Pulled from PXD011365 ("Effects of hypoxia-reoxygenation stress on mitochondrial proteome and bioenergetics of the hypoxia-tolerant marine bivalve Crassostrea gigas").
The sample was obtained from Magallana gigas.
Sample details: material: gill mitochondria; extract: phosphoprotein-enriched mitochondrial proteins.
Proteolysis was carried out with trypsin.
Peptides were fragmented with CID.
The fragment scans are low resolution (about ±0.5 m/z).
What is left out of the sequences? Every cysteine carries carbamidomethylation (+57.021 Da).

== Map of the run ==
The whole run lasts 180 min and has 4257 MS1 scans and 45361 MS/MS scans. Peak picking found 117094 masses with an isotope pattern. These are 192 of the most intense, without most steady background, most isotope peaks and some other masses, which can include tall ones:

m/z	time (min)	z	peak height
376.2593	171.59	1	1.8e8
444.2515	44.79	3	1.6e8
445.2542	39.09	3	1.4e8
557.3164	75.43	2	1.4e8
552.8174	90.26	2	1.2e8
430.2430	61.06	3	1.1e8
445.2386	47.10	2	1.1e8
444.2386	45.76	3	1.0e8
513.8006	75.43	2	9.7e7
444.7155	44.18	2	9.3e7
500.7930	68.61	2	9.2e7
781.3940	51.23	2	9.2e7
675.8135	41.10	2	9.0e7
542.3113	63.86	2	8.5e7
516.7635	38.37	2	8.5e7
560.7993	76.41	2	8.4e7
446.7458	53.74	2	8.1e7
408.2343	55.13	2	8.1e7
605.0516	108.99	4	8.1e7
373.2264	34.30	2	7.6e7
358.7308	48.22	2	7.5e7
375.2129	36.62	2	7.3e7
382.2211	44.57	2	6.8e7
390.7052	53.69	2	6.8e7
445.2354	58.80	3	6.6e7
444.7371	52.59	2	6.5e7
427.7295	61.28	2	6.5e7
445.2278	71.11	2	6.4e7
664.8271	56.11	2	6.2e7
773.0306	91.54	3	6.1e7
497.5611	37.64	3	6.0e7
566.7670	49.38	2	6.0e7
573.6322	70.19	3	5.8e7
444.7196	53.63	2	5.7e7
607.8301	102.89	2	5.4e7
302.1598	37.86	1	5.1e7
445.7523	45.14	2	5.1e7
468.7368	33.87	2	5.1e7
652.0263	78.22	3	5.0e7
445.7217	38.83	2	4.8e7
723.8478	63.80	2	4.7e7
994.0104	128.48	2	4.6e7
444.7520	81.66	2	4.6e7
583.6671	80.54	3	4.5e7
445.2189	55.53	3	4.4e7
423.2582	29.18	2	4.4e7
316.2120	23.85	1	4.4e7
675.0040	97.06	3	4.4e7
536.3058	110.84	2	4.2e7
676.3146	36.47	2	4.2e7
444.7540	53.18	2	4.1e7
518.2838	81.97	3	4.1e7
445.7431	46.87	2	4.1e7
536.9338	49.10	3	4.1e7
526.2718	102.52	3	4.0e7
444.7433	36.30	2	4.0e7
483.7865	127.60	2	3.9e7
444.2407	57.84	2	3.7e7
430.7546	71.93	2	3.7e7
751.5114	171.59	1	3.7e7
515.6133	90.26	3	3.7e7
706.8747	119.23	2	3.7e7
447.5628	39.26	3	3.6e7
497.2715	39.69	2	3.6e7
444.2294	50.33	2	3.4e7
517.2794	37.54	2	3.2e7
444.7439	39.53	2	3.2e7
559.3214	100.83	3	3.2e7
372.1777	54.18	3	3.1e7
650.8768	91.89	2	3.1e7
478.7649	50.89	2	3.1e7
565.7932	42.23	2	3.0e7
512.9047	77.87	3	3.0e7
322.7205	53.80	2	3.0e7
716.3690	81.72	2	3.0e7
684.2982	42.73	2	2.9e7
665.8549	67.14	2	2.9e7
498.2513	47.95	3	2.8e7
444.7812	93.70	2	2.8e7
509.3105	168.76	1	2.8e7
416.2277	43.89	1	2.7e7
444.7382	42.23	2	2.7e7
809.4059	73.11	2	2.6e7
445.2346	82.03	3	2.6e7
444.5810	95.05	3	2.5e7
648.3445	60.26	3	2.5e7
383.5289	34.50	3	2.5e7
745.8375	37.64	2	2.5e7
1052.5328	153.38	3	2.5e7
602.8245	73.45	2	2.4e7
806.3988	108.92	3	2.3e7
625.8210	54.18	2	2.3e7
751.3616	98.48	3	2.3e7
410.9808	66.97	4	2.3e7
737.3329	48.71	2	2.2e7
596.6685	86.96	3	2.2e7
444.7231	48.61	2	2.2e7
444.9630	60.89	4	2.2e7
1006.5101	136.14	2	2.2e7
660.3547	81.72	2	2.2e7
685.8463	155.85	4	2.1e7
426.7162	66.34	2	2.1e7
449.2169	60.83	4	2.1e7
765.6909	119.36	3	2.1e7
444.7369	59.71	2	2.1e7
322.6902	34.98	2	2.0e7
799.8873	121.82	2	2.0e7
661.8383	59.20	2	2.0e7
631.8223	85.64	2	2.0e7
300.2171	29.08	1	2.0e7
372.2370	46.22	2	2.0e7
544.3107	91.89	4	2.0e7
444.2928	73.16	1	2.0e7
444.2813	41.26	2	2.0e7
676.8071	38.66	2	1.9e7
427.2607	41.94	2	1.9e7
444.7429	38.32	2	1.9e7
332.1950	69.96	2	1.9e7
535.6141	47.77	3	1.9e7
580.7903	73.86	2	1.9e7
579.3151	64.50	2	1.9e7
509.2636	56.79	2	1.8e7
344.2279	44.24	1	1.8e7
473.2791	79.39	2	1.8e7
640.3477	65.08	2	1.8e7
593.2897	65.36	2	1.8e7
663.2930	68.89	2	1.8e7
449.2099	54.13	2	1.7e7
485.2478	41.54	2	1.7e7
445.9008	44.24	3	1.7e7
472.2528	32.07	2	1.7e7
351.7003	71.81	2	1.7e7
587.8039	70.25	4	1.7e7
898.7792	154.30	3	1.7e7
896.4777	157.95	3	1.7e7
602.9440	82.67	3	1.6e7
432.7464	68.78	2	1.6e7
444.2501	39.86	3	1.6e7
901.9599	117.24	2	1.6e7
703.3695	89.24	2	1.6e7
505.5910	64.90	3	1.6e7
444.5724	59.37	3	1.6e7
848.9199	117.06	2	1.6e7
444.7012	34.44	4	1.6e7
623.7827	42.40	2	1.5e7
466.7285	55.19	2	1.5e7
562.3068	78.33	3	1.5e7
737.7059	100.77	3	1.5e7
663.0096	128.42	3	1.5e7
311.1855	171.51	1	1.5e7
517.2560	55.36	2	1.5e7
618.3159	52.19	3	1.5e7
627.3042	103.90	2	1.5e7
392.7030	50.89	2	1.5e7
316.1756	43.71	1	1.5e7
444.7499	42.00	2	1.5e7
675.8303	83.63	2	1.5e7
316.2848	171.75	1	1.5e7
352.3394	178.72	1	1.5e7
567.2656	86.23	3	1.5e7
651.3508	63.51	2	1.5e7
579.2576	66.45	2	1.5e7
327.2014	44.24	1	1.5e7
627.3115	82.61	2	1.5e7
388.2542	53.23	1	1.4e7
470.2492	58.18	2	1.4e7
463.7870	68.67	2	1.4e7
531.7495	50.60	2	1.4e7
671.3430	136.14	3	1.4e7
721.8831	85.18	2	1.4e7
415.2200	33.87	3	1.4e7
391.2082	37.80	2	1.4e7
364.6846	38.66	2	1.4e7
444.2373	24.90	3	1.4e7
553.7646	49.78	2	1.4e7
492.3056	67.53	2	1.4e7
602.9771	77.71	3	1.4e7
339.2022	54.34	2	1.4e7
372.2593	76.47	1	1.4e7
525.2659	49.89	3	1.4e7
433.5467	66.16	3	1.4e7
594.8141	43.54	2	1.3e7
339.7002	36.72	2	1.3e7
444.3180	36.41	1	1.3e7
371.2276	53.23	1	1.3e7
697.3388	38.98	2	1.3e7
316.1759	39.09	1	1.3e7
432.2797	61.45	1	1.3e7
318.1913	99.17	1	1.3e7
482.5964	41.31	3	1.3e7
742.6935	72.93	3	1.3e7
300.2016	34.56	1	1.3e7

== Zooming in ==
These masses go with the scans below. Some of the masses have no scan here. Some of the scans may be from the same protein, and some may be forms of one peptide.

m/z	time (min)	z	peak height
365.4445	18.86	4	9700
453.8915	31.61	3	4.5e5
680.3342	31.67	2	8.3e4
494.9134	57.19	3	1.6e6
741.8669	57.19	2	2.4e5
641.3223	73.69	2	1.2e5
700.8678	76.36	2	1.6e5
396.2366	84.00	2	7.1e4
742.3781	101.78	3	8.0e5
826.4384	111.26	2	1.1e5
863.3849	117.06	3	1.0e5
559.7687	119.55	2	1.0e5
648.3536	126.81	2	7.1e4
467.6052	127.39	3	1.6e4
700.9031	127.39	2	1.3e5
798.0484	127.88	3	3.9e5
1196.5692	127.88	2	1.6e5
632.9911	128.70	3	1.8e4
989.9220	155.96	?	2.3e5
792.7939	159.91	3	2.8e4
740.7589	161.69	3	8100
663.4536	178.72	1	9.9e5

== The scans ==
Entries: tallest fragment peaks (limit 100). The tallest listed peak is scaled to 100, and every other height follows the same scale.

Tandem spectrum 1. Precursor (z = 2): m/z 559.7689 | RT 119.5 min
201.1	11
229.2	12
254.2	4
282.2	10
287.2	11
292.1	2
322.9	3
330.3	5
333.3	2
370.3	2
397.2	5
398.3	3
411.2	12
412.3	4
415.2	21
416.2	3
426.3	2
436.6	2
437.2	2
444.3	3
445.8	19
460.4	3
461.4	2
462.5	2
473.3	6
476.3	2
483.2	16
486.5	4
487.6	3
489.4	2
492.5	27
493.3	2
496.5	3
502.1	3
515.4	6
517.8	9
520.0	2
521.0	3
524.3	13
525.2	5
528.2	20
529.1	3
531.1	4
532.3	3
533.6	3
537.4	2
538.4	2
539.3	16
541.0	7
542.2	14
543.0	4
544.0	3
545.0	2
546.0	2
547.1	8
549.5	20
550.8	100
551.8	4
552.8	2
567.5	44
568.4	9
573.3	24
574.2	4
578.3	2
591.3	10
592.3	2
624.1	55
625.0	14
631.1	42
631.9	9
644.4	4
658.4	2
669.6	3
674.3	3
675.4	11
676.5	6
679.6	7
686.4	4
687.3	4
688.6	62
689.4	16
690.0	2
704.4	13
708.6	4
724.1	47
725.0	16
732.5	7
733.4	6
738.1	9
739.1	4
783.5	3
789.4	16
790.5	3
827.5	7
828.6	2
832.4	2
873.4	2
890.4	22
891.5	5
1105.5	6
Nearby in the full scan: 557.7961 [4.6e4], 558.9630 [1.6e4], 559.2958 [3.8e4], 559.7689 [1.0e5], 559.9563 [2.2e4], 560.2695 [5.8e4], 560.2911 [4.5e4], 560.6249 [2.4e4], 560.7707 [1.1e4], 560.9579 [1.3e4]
ID: no reliable match

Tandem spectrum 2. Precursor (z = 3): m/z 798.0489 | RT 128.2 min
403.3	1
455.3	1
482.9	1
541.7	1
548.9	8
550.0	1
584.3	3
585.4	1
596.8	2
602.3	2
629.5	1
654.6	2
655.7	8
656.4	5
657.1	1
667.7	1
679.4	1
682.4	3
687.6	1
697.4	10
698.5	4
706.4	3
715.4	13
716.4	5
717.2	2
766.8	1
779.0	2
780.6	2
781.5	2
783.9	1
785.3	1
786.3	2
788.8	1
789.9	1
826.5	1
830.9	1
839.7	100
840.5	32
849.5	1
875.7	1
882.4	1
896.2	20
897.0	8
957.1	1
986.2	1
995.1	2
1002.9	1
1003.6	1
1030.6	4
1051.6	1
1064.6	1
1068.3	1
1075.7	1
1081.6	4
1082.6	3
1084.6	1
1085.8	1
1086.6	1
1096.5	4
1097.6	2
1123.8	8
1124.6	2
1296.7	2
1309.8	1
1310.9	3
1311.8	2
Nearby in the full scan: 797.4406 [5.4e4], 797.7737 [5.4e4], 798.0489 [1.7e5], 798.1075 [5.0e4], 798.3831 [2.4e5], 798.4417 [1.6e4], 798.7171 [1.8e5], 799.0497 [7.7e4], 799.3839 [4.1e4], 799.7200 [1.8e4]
ID: ESATGGVIPGCGPLPM(+15.99)SDGLFWK (fairly high)
From: Uncharacterized protein (A0A8W8LF34, Magallana gigas)
Fragment assignments: y9 = 1096.5, y9^2 = 548.9, y12^2 = 682.4, y15^2 = 839.7, y16^2 = 896.2, b7 = 602.3, b8 = 715.4, b14 = 1296.7, b21^2 = 1030.6, b7-H2O = 584.3, b15^2 or b8-H2O = 697.4, b7-H2O M+1 = 585.4, b8 M+1 = 716.4, y9 M+1 = 1097.6

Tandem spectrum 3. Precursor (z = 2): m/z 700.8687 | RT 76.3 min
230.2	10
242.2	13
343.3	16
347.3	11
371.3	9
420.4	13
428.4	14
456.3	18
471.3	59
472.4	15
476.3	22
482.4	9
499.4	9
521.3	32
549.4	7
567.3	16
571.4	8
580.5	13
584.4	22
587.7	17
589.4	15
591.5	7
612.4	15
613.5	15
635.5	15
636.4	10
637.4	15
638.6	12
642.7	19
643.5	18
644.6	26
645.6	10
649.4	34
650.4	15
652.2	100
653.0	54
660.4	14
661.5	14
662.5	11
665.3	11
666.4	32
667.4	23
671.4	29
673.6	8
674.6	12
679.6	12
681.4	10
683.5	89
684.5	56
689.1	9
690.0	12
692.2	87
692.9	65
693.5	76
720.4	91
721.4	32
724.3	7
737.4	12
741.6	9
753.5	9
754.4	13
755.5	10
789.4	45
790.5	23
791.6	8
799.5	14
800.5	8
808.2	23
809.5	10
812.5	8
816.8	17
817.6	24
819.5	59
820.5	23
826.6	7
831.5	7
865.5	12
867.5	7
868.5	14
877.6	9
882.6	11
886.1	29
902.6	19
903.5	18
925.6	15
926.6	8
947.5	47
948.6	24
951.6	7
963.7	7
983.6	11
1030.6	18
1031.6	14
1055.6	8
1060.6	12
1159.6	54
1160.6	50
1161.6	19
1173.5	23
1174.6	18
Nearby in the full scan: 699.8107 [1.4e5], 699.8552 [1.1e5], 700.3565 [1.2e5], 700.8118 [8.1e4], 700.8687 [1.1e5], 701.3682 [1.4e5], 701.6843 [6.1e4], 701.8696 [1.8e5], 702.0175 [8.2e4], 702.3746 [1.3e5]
ID: LQEQIEALEAEK (high)
From: Switch-associated protein 70 (CGI_10023252, K1RS85, Magallana gigas)
Fragment assignments: y3 = 347.3, y4 = 476.3, y5 = 589.4, y6 = 660.4, y7 = 789.4, y8 = 902.6, y9 = 1030.6, y10 = 1159.6, y10^2 = 580.5, y11^2 = 644.6, b2 = 242.2, b3 = 371.3, b4 = 499.4, b5 = 612.4, b6 = 741.6, b7 = 812.5, b8 = 925.6, b4-NH3 = 482.4, b6-NH3 = 724.3, a3 = 343.3, a5 = 584.4, y5-H2O or y10-H2O^2 = 571.4, precursor-H2O^2 = 692.2, y7 M+1 = 790.5, b8 M+1 = 926.6, y9 M+1 = 1031.6

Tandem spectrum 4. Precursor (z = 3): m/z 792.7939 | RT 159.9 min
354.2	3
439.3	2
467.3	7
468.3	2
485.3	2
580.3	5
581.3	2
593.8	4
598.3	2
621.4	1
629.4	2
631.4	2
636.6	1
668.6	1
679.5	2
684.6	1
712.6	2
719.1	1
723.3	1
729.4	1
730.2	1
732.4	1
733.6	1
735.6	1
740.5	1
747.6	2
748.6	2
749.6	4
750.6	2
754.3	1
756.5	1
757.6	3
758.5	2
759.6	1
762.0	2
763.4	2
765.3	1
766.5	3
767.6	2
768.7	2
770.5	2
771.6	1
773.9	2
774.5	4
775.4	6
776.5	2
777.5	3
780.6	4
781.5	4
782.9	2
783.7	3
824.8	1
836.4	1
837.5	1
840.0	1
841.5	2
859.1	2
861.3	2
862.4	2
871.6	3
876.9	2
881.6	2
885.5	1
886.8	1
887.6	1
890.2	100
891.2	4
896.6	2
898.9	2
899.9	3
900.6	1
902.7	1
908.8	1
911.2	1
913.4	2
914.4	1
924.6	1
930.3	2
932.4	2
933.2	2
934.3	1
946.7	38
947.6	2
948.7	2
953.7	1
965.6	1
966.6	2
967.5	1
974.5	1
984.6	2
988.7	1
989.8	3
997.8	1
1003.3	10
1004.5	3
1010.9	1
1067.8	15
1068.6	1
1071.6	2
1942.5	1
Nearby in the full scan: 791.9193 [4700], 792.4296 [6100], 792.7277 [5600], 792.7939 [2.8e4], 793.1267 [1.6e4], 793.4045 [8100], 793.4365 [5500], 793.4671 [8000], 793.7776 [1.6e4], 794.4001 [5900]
ID: EIEILPAIEYLLPLLNPNRR (fairly high)
From: Condensation domain-containing protein (CGI_10019737, K1QDI2, Magallana gigas)
Fragment assignments: y12^2 = 749.6, y14^2 = 841.5, y15^2 = 890.2, y15^3 = 593.8, y16^2 = 946.7, y17^2 = 1003.3, y18^2 = 1067.8, b5 = 598.3, b7 = 766.5, b3-H2O = 354.2, b4-H2O = 467.3, b5-H2O = 580.3, b4-H2O M+1 = 468.3, b5-H2O M+1 = 581.3

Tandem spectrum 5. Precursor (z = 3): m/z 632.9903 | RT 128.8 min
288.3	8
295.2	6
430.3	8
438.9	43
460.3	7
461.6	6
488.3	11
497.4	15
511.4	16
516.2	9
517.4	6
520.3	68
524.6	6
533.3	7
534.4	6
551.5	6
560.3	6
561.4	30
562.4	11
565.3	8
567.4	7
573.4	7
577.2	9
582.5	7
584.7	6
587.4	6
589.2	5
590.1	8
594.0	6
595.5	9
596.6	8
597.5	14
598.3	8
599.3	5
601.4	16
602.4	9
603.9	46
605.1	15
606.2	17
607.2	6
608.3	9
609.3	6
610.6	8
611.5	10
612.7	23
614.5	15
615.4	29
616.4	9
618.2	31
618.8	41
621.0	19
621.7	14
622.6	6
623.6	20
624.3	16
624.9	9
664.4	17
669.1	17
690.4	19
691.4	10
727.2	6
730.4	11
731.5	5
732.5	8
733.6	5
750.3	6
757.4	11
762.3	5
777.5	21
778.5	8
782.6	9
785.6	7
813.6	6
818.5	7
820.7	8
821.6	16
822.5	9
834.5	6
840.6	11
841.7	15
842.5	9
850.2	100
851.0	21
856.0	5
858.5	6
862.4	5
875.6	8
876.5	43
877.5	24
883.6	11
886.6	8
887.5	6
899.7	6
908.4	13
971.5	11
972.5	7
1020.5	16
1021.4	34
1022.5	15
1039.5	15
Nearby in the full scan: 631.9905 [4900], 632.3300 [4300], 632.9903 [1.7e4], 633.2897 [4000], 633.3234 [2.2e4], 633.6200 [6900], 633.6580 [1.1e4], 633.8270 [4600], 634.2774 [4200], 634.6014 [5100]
ID: VVDMKDYGIWEPFAVK (high)
From: T-complex protein 1 subunit gamma (CGI_10004346, K1R466, Magallana gigas)
Fragment assignments: y5 = 561.4, y6 = 690.4, y7 = 876.5, y7^2 = 438.9, y14^2 = 850.2, y15^2 = 899.7, b5 = 573.4, b8 = 908.4, b9 = 1021.4, b9^2 = 511.4, b11^2 = 669.1, y7-H2O = 858.5, y5 M+1 = 562.4, y6 M+1 = 691.4, y7 M+1 = 877.5, b9 M+1 = 1022.5

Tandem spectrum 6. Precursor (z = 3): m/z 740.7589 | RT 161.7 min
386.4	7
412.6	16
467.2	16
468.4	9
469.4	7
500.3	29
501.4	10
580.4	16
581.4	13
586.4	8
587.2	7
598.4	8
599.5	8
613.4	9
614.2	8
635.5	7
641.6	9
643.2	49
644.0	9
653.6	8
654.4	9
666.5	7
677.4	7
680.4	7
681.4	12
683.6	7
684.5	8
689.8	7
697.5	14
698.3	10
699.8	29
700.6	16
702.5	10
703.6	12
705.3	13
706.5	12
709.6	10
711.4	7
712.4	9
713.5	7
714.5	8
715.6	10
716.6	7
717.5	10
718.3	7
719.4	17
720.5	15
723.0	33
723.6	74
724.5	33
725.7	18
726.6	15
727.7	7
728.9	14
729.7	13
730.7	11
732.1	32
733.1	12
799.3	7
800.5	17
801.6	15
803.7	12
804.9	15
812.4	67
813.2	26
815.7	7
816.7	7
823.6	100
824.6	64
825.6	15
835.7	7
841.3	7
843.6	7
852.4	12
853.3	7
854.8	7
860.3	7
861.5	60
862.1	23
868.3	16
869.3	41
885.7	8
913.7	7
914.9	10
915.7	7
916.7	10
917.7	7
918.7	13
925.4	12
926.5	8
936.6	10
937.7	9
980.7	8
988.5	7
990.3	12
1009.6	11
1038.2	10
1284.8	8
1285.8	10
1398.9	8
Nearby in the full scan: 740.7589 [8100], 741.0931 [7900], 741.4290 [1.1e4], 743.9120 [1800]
Compared with scan 4, this peptide measures about 156.10 Da lighter. The peaks in common include scan 4's b5. Moved by the same mass, divided by the ion's charge: that scan's y15^2 to 812.4 (y14^2 here), y17^2 to 925.4 (y16^2 here).
ID: EIEILPAIEYLLPLLNPNR (high)
From: Condensation domain-containing protein (CGI_10019737, K1QDI2, Magallana gigas)
Fragment assignments: y3 = 386.4, y4 = 500.3, y5 = 613.4, y7 = 823.6, y8 = 936.6, y14^2 = 812.4, y16^2 = 925.4, b5 = 598.4, b10^2 = 586.4, b11 = 1284.8, b11^2 = 643.2, b4-H2O = 467.2, b6-H2O = 677.4, b15^2 or b8-H2O = 861.5, y4 M+1 = 501.4, y7 M+1 = 824.6

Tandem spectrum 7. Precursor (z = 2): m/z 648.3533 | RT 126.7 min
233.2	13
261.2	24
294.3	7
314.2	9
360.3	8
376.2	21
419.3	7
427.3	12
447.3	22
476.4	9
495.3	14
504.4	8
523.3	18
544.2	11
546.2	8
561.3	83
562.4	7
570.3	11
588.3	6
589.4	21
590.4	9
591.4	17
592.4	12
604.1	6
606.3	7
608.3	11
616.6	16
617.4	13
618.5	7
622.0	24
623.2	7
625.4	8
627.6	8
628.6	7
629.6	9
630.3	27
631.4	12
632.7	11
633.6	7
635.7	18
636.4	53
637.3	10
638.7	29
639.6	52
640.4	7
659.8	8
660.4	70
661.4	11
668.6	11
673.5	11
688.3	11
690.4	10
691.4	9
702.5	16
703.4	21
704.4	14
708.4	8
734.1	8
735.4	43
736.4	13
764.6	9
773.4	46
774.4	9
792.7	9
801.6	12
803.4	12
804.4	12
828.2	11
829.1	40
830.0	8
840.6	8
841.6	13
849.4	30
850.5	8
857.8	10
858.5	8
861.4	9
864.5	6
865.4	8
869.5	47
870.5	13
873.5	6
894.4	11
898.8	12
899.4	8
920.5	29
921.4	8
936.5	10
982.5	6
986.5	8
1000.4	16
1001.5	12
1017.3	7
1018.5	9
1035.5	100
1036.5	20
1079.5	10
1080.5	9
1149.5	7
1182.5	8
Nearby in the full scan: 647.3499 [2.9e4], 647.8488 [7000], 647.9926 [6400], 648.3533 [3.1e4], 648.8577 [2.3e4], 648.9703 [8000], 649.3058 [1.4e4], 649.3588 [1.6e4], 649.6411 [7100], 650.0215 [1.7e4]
ID: IFDFLVNSVNK (high)
From: Myosin-Ie (CGI_10023160, K1QZI3, Magallana gigas)
Fragment assignments: y3 = 360.3, y4 = 447.3, y5 = 561.3, y6 = 660.4, y7 = 773.4, y8 = 920.5, y9 = 1035.5, y10 = 1182.5, b3 = 376.2, b4 = 523.3, b5 = 636.4, b6 = 735.4, b7 = 849.4, b8 = 936.5, b10 = 1149.5, y5-NH3 = 544.2, a2 = 233.2, a4 = 495.3, y2 or b2 = 261.2, b9-NH3 or y9-NH3 = 1018.5, precursor-H2O^2 = 639.6, y5 M+1 = 562.4, b5 M+1 = 637.3, y6 M+1 = 661.4, b6 M+1 = 736.4, y7 M+1 = 774.4, b7 M+1 = 850.5, y8 M+1 = 921.4, y9 M+1 = 1036.5

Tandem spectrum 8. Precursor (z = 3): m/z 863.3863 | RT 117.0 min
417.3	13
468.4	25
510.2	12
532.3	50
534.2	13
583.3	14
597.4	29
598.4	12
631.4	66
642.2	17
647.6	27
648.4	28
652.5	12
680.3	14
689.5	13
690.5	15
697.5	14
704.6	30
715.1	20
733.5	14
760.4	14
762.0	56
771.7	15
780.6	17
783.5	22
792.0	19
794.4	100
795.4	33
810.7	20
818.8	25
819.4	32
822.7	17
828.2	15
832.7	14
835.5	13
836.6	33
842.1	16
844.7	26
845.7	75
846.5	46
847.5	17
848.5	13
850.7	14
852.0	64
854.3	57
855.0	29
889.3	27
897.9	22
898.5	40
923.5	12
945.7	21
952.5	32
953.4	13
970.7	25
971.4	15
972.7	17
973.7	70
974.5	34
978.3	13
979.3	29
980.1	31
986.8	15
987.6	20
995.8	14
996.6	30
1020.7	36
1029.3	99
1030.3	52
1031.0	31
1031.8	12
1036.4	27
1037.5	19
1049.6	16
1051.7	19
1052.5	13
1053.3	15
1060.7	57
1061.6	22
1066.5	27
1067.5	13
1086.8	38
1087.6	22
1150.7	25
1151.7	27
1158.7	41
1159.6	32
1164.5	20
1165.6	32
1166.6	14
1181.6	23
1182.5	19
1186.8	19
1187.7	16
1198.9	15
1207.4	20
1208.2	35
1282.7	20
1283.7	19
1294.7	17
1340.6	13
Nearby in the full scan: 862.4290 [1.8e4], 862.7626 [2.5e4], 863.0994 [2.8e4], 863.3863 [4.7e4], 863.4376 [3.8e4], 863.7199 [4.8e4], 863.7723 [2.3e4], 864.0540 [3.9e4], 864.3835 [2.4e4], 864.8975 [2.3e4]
ID: AAENEDKMFEELDNSAYVDEIR (high)
From: Shootin-1 (A0A8W8ISG6, Magallana gigas)
Fragment assignments: y3 = 417.3, y4 = 532.3, y5 = 631.4, y6 = 794.4, y8 = 952.5, y9 = 1066.5, y10 = 1181.6, y14^2 = 850.7, y16^2 = 980.1, b10 = 1165.6, b10^2 = 583.3, b12^2 = 704.6, b13^2 = 762.0, b16^2 = 897.9, b18^2 = 1029.3, b19^2 = 1086.8, y10-NH3 = 1164.5, y11 or b11 = 1294.7, y6 M+1 = 795.4, y8 M+1 = 953.4, y9 M+1 = 1067.5, b10 M+1 = 1166.6, y10 M+1 = 1182.5

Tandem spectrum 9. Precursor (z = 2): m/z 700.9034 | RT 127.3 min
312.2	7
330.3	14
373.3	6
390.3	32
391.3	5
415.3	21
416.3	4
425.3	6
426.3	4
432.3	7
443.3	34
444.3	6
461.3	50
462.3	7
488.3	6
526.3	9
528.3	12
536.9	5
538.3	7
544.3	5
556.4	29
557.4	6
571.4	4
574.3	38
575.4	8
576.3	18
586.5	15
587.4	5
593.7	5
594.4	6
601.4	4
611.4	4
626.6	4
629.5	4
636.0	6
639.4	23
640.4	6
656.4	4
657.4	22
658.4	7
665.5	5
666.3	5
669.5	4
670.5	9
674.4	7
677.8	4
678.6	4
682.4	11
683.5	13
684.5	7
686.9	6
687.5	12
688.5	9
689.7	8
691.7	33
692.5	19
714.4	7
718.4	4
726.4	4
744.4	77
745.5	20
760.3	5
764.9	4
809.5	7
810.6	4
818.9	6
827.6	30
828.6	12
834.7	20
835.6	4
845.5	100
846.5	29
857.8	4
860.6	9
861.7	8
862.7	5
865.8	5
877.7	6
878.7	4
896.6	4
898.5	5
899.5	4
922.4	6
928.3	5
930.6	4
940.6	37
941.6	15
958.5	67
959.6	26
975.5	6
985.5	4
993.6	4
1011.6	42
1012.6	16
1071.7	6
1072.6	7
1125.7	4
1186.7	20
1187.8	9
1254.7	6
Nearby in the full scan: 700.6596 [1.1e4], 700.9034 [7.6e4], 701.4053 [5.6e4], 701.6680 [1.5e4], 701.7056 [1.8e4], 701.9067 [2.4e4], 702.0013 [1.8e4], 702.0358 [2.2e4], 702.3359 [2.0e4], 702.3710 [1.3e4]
ID: ITDIITGLLANEK (high)
From: Uncharacterized protein (A0A8W8KKI2, Magallana gigas)
Fragment assignments: y3 = 390.3, y4 = 461.3, y5 = 574.3, y6 = 687.5, y7 = 744.4, y8 = 845.5, y9 = 958.5, y10 = 1071.7, y11 = 1186.7, b3 = 330.3, b4 = 443.3, b5 = 556.4, b6 = 657.4, b7 = 714.4, b8 = 827.6, b9 = 940.6, b10 = 1011.6, b11 = 1125.7, b12 = 1254.7, y7-H2O = 726.4, b3-H2O = 312.2, b4-H2O = 425.3, b5-H2O = 538.3, b6-H2O = 639.4, b8-H2O = 809.5, b10-H2O = 993.6, a4 = 415.3, a5 = 528.3, precursor-H2O^2 = 691.7, y3 M+1 = 391.3, y4 M+1 = 462.3, y5 M+1 = 575.4, b6-H2O M+1 = 640.4, b6 M+1 = 658.4, y7 M+1 = 745.5, b8-H2O M+1 = 810.6, b8 M+1 = 828.6, y8 M+1 = 846.5, y9 M+1 = 959.6, b10 M+1 = 1012.6, y11 M+1 = 1187.8

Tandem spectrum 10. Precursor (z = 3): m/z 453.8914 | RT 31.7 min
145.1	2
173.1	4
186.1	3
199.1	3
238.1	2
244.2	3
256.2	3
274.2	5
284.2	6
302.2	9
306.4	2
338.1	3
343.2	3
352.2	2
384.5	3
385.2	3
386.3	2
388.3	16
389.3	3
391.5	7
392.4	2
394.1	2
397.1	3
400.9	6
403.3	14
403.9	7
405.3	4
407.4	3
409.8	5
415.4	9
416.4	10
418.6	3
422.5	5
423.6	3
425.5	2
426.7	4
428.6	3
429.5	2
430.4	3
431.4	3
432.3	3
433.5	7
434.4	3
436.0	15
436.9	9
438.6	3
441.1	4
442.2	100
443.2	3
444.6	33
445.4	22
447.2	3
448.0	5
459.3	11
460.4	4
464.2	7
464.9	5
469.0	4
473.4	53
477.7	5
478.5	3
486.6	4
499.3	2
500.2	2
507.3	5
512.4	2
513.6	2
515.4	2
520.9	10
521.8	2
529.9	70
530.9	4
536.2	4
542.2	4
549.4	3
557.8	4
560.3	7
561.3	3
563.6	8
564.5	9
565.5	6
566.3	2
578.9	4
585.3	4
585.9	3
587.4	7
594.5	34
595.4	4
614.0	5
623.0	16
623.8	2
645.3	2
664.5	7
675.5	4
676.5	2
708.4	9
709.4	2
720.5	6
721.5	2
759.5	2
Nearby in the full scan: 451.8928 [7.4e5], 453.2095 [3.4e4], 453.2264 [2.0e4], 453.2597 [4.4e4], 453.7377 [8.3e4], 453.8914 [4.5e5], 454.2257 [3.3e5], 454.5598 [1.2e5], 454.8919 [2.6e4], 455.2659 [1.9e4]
ID: N(+0.98)GELNRDTANVR (high)
From: Uncharacterized protein (A0A8W8LF34, Magallana gigas)
Fragment assignments: y3 = 388.3, y4 = 459.3, y6 = 675.5, y7^2 = 416.4, y8^2 = 473.4, y9^2 = 529.9, y10^2 = 594.5, y11^2 = 623.0, b2 = 173.1, b3 = 302.2, b4 = 415.4, y9-H2O^2 = 520.9, b8-H2O^2 or y4-NH3 = 442.2, y3 M+1 = 389.3, y4 M+1 = 460.4, y6 M+1 = 676.5

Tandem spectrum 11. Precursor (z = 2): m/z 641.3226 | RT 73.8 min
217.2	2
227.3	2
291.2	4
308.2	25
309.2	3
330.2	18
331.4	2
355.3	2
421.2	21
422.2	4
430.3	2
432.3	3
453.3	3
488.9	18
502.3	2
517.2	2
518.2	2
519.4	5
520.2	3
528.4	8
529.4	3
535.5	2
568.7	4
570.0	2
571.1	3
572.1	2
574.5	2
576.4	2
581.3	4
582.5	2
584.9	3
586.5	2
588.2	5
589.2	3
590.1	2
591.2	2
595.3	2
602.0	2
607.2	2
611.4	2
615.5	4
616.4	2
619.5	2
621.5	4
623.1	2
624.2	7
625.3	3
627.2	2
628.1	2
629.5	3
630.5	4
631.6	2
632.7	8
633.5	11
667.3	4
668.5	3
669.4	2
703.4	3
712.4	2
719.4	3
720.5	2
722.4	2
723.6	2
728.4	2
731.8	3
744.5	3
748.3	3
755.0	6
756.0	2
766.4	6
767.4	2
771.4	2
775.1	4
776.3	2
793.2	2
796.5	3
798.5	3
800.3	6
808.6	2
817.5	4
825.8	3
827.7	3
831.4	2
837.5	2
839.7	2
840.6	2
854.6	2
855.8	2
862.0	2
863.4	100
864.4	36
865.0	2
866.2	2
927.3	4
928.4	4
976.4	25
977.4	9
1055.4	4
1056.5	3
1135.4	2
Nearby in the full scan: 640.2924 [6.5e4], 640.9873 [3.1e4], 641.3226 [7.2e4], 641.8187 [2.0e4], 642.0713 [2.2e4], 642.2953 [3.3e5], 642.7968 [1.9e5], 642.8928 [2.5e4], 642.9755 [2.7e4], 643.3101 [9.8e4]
ID: ILQMEEEYVK (fairly high)
From: T-complex protein 1 subunit gamma (CGI_10004346, K1R466, Magallana gigas)
Fragment assignments: y5 = 667.3, y6 = 796.5, y7 = 927.3, y8 = 1055.4, b2 = 227.3

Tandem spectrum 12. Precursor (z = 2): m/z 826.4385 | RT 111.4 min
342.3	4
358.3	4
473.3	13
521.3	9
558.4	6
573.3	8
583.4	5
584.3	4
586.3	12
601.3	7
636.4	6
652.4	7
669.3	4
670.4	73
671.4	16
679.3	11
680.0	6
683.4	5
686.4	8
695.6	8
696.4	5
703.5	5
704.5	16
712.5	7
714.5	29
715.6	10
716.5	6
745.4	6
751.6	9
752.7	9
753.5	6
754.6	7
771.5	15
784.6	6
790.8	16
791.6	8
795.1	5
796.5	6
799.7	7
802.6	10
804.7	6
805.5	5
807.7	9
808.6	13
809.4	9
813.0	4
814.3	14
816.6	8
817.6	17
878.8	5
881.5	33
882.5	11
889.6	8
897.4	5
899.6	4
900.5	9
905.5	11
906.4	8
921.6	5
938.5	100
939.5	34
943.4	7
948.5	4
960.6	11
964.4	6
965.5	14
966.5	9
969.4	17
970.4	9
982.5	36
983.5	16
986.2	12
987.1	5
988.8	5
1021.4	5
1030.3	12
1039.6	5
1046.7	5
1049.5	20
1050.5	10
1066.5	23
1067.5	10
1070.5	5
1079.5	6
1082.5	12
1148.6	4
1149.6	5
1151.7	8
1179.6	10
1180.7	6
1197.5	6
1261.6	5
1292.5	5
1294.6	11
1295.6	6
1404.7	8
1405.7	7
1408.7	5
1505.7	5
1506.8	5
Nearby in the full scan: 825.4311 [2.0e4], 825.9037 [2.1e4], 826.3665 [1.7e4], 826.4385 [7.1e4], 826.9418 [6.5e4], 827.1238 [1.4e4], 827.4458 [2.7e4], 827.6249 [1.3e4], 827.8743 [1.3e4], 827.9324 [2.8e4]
ID: MLLDLQGPNPPDITK (high)
From: Shootin-1 (A0A8W8ISG6, Magallana gigas)
Fragment assignments: y5 = 573.3, y6 = 670.4, y7 = 784.6, y8 = 881.5, y9 = 938.5, y10 = 1066.5, y11 = 1179.6, y12 = 1294.6, y13^2 = 704.5, b3 = 358.3, b4 = 473.3, b5 = 586.3, b6 = 714.5, b7 = 771.5, b9 = 982.5, b10 = 1079.5, b13 = 1404.7, b14 = 1505.7, y6-H2O = 652.4, b9-H2O = 964.4, b9-NH3 = 965.5, a5 = 558.4, a6 = 686.4, precursor-H2O^2 = 817.6, y6 M+1 = 671.4, b6 M+1 = 715.6, y8 M+1 = 882.5, y9 M+1 = 939.5, b9-NH3 M+1 = 966.5, b9 M+1 = 983.5, y10 M+1 = 1067.5, y11 M+1 = 1180.7, y12 M+1 = 1295.6, b13 M+1 = 1405.7, b14 M+1 = 1506.8

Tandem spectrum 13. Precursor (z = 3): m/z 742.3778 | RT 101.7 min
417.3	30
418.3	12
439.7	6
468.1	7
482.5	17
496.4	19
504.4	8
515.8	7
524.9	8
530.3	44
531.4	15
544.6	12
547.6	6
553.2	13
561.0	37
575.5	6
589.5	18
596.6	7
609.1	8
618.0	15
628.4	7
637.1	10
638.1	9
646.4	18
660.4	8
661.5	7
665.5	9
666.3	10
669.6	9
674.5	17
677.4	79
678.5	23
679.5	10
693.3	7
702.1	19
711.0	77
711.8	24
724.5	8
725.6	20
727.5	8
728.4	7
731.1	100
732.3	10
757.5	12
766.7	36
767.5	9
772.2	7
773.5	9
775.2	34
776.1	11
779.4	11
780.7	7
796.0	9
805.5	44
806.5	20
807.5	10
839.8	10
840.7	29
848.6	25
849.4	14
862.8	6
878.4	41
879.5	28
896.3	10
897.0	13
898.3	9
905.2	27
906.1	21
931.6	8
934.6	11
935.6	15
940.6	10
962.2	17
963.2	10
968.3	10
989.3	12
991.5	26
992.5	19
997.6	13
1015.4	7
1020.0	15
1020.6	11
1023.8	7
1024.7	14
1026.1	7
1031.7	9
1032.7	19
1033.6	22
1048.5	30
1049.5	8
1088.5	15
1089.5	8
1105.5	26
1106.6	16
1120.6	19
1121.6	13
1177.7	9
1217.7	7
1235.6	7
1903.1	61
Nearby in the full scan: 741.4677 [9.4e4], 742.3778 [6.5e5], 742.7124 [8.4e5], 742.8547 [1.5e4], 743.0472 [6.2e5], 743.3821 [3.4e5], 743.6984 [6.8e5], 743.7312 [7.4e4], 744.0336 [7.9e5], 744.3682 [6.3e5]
ID: LNSDHAPSLPQGGFQQ(+0.98)MLRK (very low); alternatively LNSDHAPSLPQGGFQ(+0.98)QMLRK (very low)
From: Myosin-Ie (CGI_10023160, K1QZI3, Magallana gigas), if the peptide is right
Fragment assignments (best match): b9 = 935.6, b9^2 = 468.1, b12 = 1217.7, b14^2 = 711.0, b15^2 = 775.2, b16^2 = 839.8, b18^2 = 962.2, y7-NH3 = 934.6, y9-NH3 = 1048.5, b8-NH3 = 805.5, b10-NH3 = 1015.4, b15-H2O^2 = 766.7, y14^3 or y4-NH3 = 530.3, b8-NH3 M+1 = 806.5, y9-NH3 M+1 = 1049.5

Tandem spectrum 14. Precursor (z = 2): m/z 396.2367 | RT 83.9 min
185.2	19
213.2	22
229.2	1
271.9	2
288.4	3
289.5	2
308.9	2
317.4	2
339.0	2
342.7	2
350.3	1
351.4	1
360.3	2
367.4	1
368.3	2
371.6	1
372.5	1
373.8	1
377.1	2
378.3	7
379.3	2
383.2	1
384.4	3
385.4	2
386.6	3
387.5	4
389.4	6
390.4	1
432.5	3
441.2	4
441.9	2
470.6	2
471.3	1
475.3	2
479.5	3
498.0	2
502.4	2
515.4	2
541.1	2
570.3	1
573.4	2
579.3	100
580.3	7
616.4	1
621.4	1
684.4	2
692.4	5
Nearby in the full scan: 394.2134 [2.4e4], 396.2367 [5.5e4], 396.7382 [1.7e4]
ID: VLFDIGK (fairly high)
From: TrmE-type G domain-containing protein (A0A8W8HMQ1, Magallana gigas)
Fragment assignments: y3 = 317.4, y5 = 579.3, y6 = 692.4, b2 = 213.2, b3 = 360.3, a2 = 185.2, precursor-H2O^2 = 387.5, y5 M+1 = 580.3

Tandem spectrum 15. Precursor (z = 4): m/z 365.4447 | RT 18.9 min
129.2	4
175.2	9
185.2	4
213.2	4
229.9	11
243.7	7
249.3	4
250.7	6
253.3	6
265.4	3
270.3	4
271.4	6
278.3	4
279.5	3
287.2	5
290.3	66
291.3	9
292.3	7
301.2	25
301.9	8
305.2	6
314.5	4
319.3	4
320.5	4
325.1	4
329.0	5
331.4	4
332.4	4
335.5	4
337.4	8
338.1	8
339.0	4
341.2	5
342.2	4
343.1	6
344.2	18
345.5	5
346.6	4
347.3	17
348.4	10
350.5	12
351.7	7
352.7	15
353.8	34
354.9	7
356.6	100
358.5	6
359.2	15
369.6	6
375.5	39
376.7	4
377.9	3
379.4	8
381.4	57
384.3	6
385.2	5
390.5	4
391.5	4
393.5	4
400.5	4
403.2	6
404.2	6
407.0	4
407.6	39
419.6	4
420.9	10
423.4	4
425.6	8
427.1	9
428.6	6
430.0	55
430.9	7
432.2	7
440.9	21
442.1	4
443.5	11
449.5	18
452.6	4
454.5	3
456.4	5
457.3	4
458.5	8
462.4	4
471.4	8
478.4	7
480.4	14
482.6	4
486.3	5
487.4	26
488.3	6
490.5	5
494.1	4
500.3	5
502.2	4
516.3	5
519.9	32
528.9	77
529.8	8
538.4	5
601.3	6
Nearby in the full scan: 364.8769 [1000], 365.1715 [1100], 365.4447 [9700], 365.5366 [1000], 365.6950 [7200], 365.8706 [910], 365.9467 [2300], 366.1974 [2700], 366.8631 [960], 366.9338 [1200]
ID: IRDTDTKEPIDR (high)
From: TrmE-type G domain-containing protein (A0A8W8HMQ1, Magallana gigas)
Fragment assignments: y1 = 175.2, y2 = 290.3, y3 = 403.2, y4 = 500.3, y6^2 = 379.4, y7^2 = 430.0, y8^2 = 487.4, y9^3 = 359.2, y11^3 = 449.5, b4 = 486.3, b5 = 601.3, b5^2 = 301.2, b8^2 = 480.4, b9^2 = 528.9, y7-H2O^2 = 420.9, b9-H2O^2 = 519.9

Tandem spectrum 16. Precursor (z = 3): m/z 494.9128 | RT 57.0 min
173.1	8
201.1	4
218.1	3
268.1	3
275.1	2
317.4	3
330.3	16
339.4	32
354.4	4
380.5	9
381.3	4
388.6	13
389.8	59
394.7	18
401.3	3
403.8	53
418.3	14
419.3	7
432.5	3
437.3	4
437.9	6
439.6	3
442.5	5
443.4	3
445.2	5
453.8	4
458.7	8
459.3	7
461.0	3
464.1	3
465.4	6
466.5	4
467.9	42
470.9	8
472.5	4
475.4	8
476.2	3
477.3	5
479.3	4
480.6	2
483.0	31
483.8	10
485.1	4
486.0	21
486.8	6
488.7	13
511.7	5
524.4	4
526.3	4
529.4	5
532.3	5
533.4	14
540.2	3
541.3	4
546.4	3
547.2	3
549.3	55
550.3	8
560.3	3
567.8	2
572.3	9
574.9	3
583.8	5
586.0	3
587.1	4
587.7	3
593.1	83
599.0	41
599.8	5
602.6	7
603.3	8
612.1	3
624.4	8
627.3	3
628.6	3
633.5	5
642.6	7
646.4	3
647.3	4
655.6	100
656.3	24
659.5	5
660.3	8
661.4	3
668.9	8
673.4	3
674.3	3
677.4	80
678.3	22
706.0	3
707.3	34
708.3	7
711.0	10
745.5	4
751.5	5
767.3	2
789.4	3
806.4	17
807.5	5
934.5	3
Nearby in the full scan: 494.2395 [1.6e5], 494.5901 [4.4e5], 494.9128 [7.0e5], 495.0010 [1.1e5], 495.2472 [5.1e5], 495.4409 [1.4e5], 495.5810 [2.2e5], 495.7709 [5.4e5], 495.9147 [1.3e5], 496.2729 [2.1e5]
ID: GDSKGDFVQMTVAK (high)
From: Uncharacterized protein (A0A8W8LF34, Magallana gigas)
Fragment assignments: y2 = 218.1, y4 = 418.3, y5 = 549.3, y6 = 677.4, y6^2 = 339.4, y7^2 = 388.6, y12^2 = 655.6, b2 = 173.1, b5 = 445.2, b7 = 707.3, b8 = 806.4, b8^2 = 403.8, b9 = 934.5, b9^2 = 467.9, b10^2 = 533.4, b13^2 = 668.9, y11-H2O^2 = 603.3, b8-H2O^2 = 394.7, b9-H2O^2 = 458.7, b12-H2O^2 = 624.4, y5 M+1 = 550.3, y6 M+1 = 678.3, b7 M+1 = 708.3, b8 M+1 = 807.5

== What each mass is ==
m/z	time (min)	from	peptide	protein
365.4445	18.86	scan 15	IRDTDTKEPIDR	TrmE-type G domain-containing protein (A0A8W8HMQ1)
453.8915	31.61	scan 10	N(+0.98)GELNRDTANVR	Uncharacterized protein (A0A8W8LF34)
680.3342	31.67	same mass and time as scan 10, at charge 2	N(+0.98)GELNRDTANVR	Uncharacterized protein (A0A8W8LF34)
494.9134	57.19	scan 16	GDSKGDFVQMTVAK	Uncharacterized protein (A0A8W8LF34)
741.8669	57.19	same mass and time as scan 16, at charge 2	GDSKGDFVQMTVAK	Uncharacterized protein (A0A8W8LF34)
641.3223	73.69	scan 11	ILQMEEEYVK	T-complex protein 1 subunit gamma (K1R466)
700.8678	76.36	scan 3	LQEQIEALEAEK	Switch-associated protein 70 (K1RS85)
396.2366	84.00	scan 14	VLFDIGK	TrmE-type G domain-containing protein (A0A8W8HMQ1)
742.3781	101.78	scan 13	LNSDHAPSLPQGGFQQ(+0.98)MLRK (only a guess)	Myosin-Ie (K1QZI3), if the peptide is right
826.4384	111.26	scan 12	MLLDLQGPNPPDITK	Shootin-1 (A0A8W8ISG6)
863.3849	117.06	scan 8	AAENEDKMFEELDNSAYVDEIR	Shootin-1 (A0A8W8ISG6)
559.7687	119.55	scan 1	unassigned	-
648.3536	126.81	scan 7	IFDFLVNSVNK	Myosin-Ie (K1QZI3)
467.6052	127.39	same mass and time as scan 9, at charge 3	ITDIITGLLANEK	Uncharacterized protein (A0A8W8KKI2)
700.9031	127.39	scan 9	ITDIITGLLANEK	Uncharacterized protein (A0A8W8KKI2)
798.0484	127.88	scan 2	ESATGGVIPGCGPLPM(+15.99)SDGLFWK	Uncharacterized protein (A0A8W8LF34)
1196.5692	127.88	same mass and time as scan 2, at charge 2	ESATGGVIPGCGPLPM(+15.99)SDGLFWK	Uncharacterized protein (A0A8W8LF34)
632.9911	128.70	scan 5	VVDMKDYGIWEPFAVK	T-complex protein 1 subunit gamma (K1R466)
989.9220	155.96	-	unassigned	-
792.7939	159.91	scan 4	EIEILPAIEYLLPLLNPNRR	Condensation domain-containing protein (K1QDI2)
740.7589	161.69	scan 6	EIEILPAIEYLLPLLNPNR	Condensation domain-containing protein (K1QDI2)
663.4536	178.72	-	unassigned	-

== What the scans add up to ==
- Scans 2, 10 and 16: 3 peptides of Uncharacterized protein (A0A8W8LF34, Magallana gigas). These scans cover residues 95-117, 140-151 and 240-253 of its 259 residues.
- Scans 4 and 6: 2 peptides of Condensation domain-containing protein (CGI_10019737, K1QDI2, Magallana gigas). These scans cover residues 215-234 of its 501 residues.
- Scans 5 and 11: 2 peptides of T-complex protein 1 subunit gamma (CGI_10004346, K1R466, Magallana gigas). These scans cover residues 269-278 and 514-529 of its 580 residues.
- Scans 8 and 12: 2 peptides of Shootin-1 (A0A8W8ISG6, Magallana gigas). These scans cover residues 107-121 and 295-316 of its 563 residues.
- Scans 14 and 15: 2 peptides of TrmE-type G domain-containing protein (A0A8W8HMQ1, Magallana gigas). These scans cover residues 98-109 and 519-525 of its 547 residues.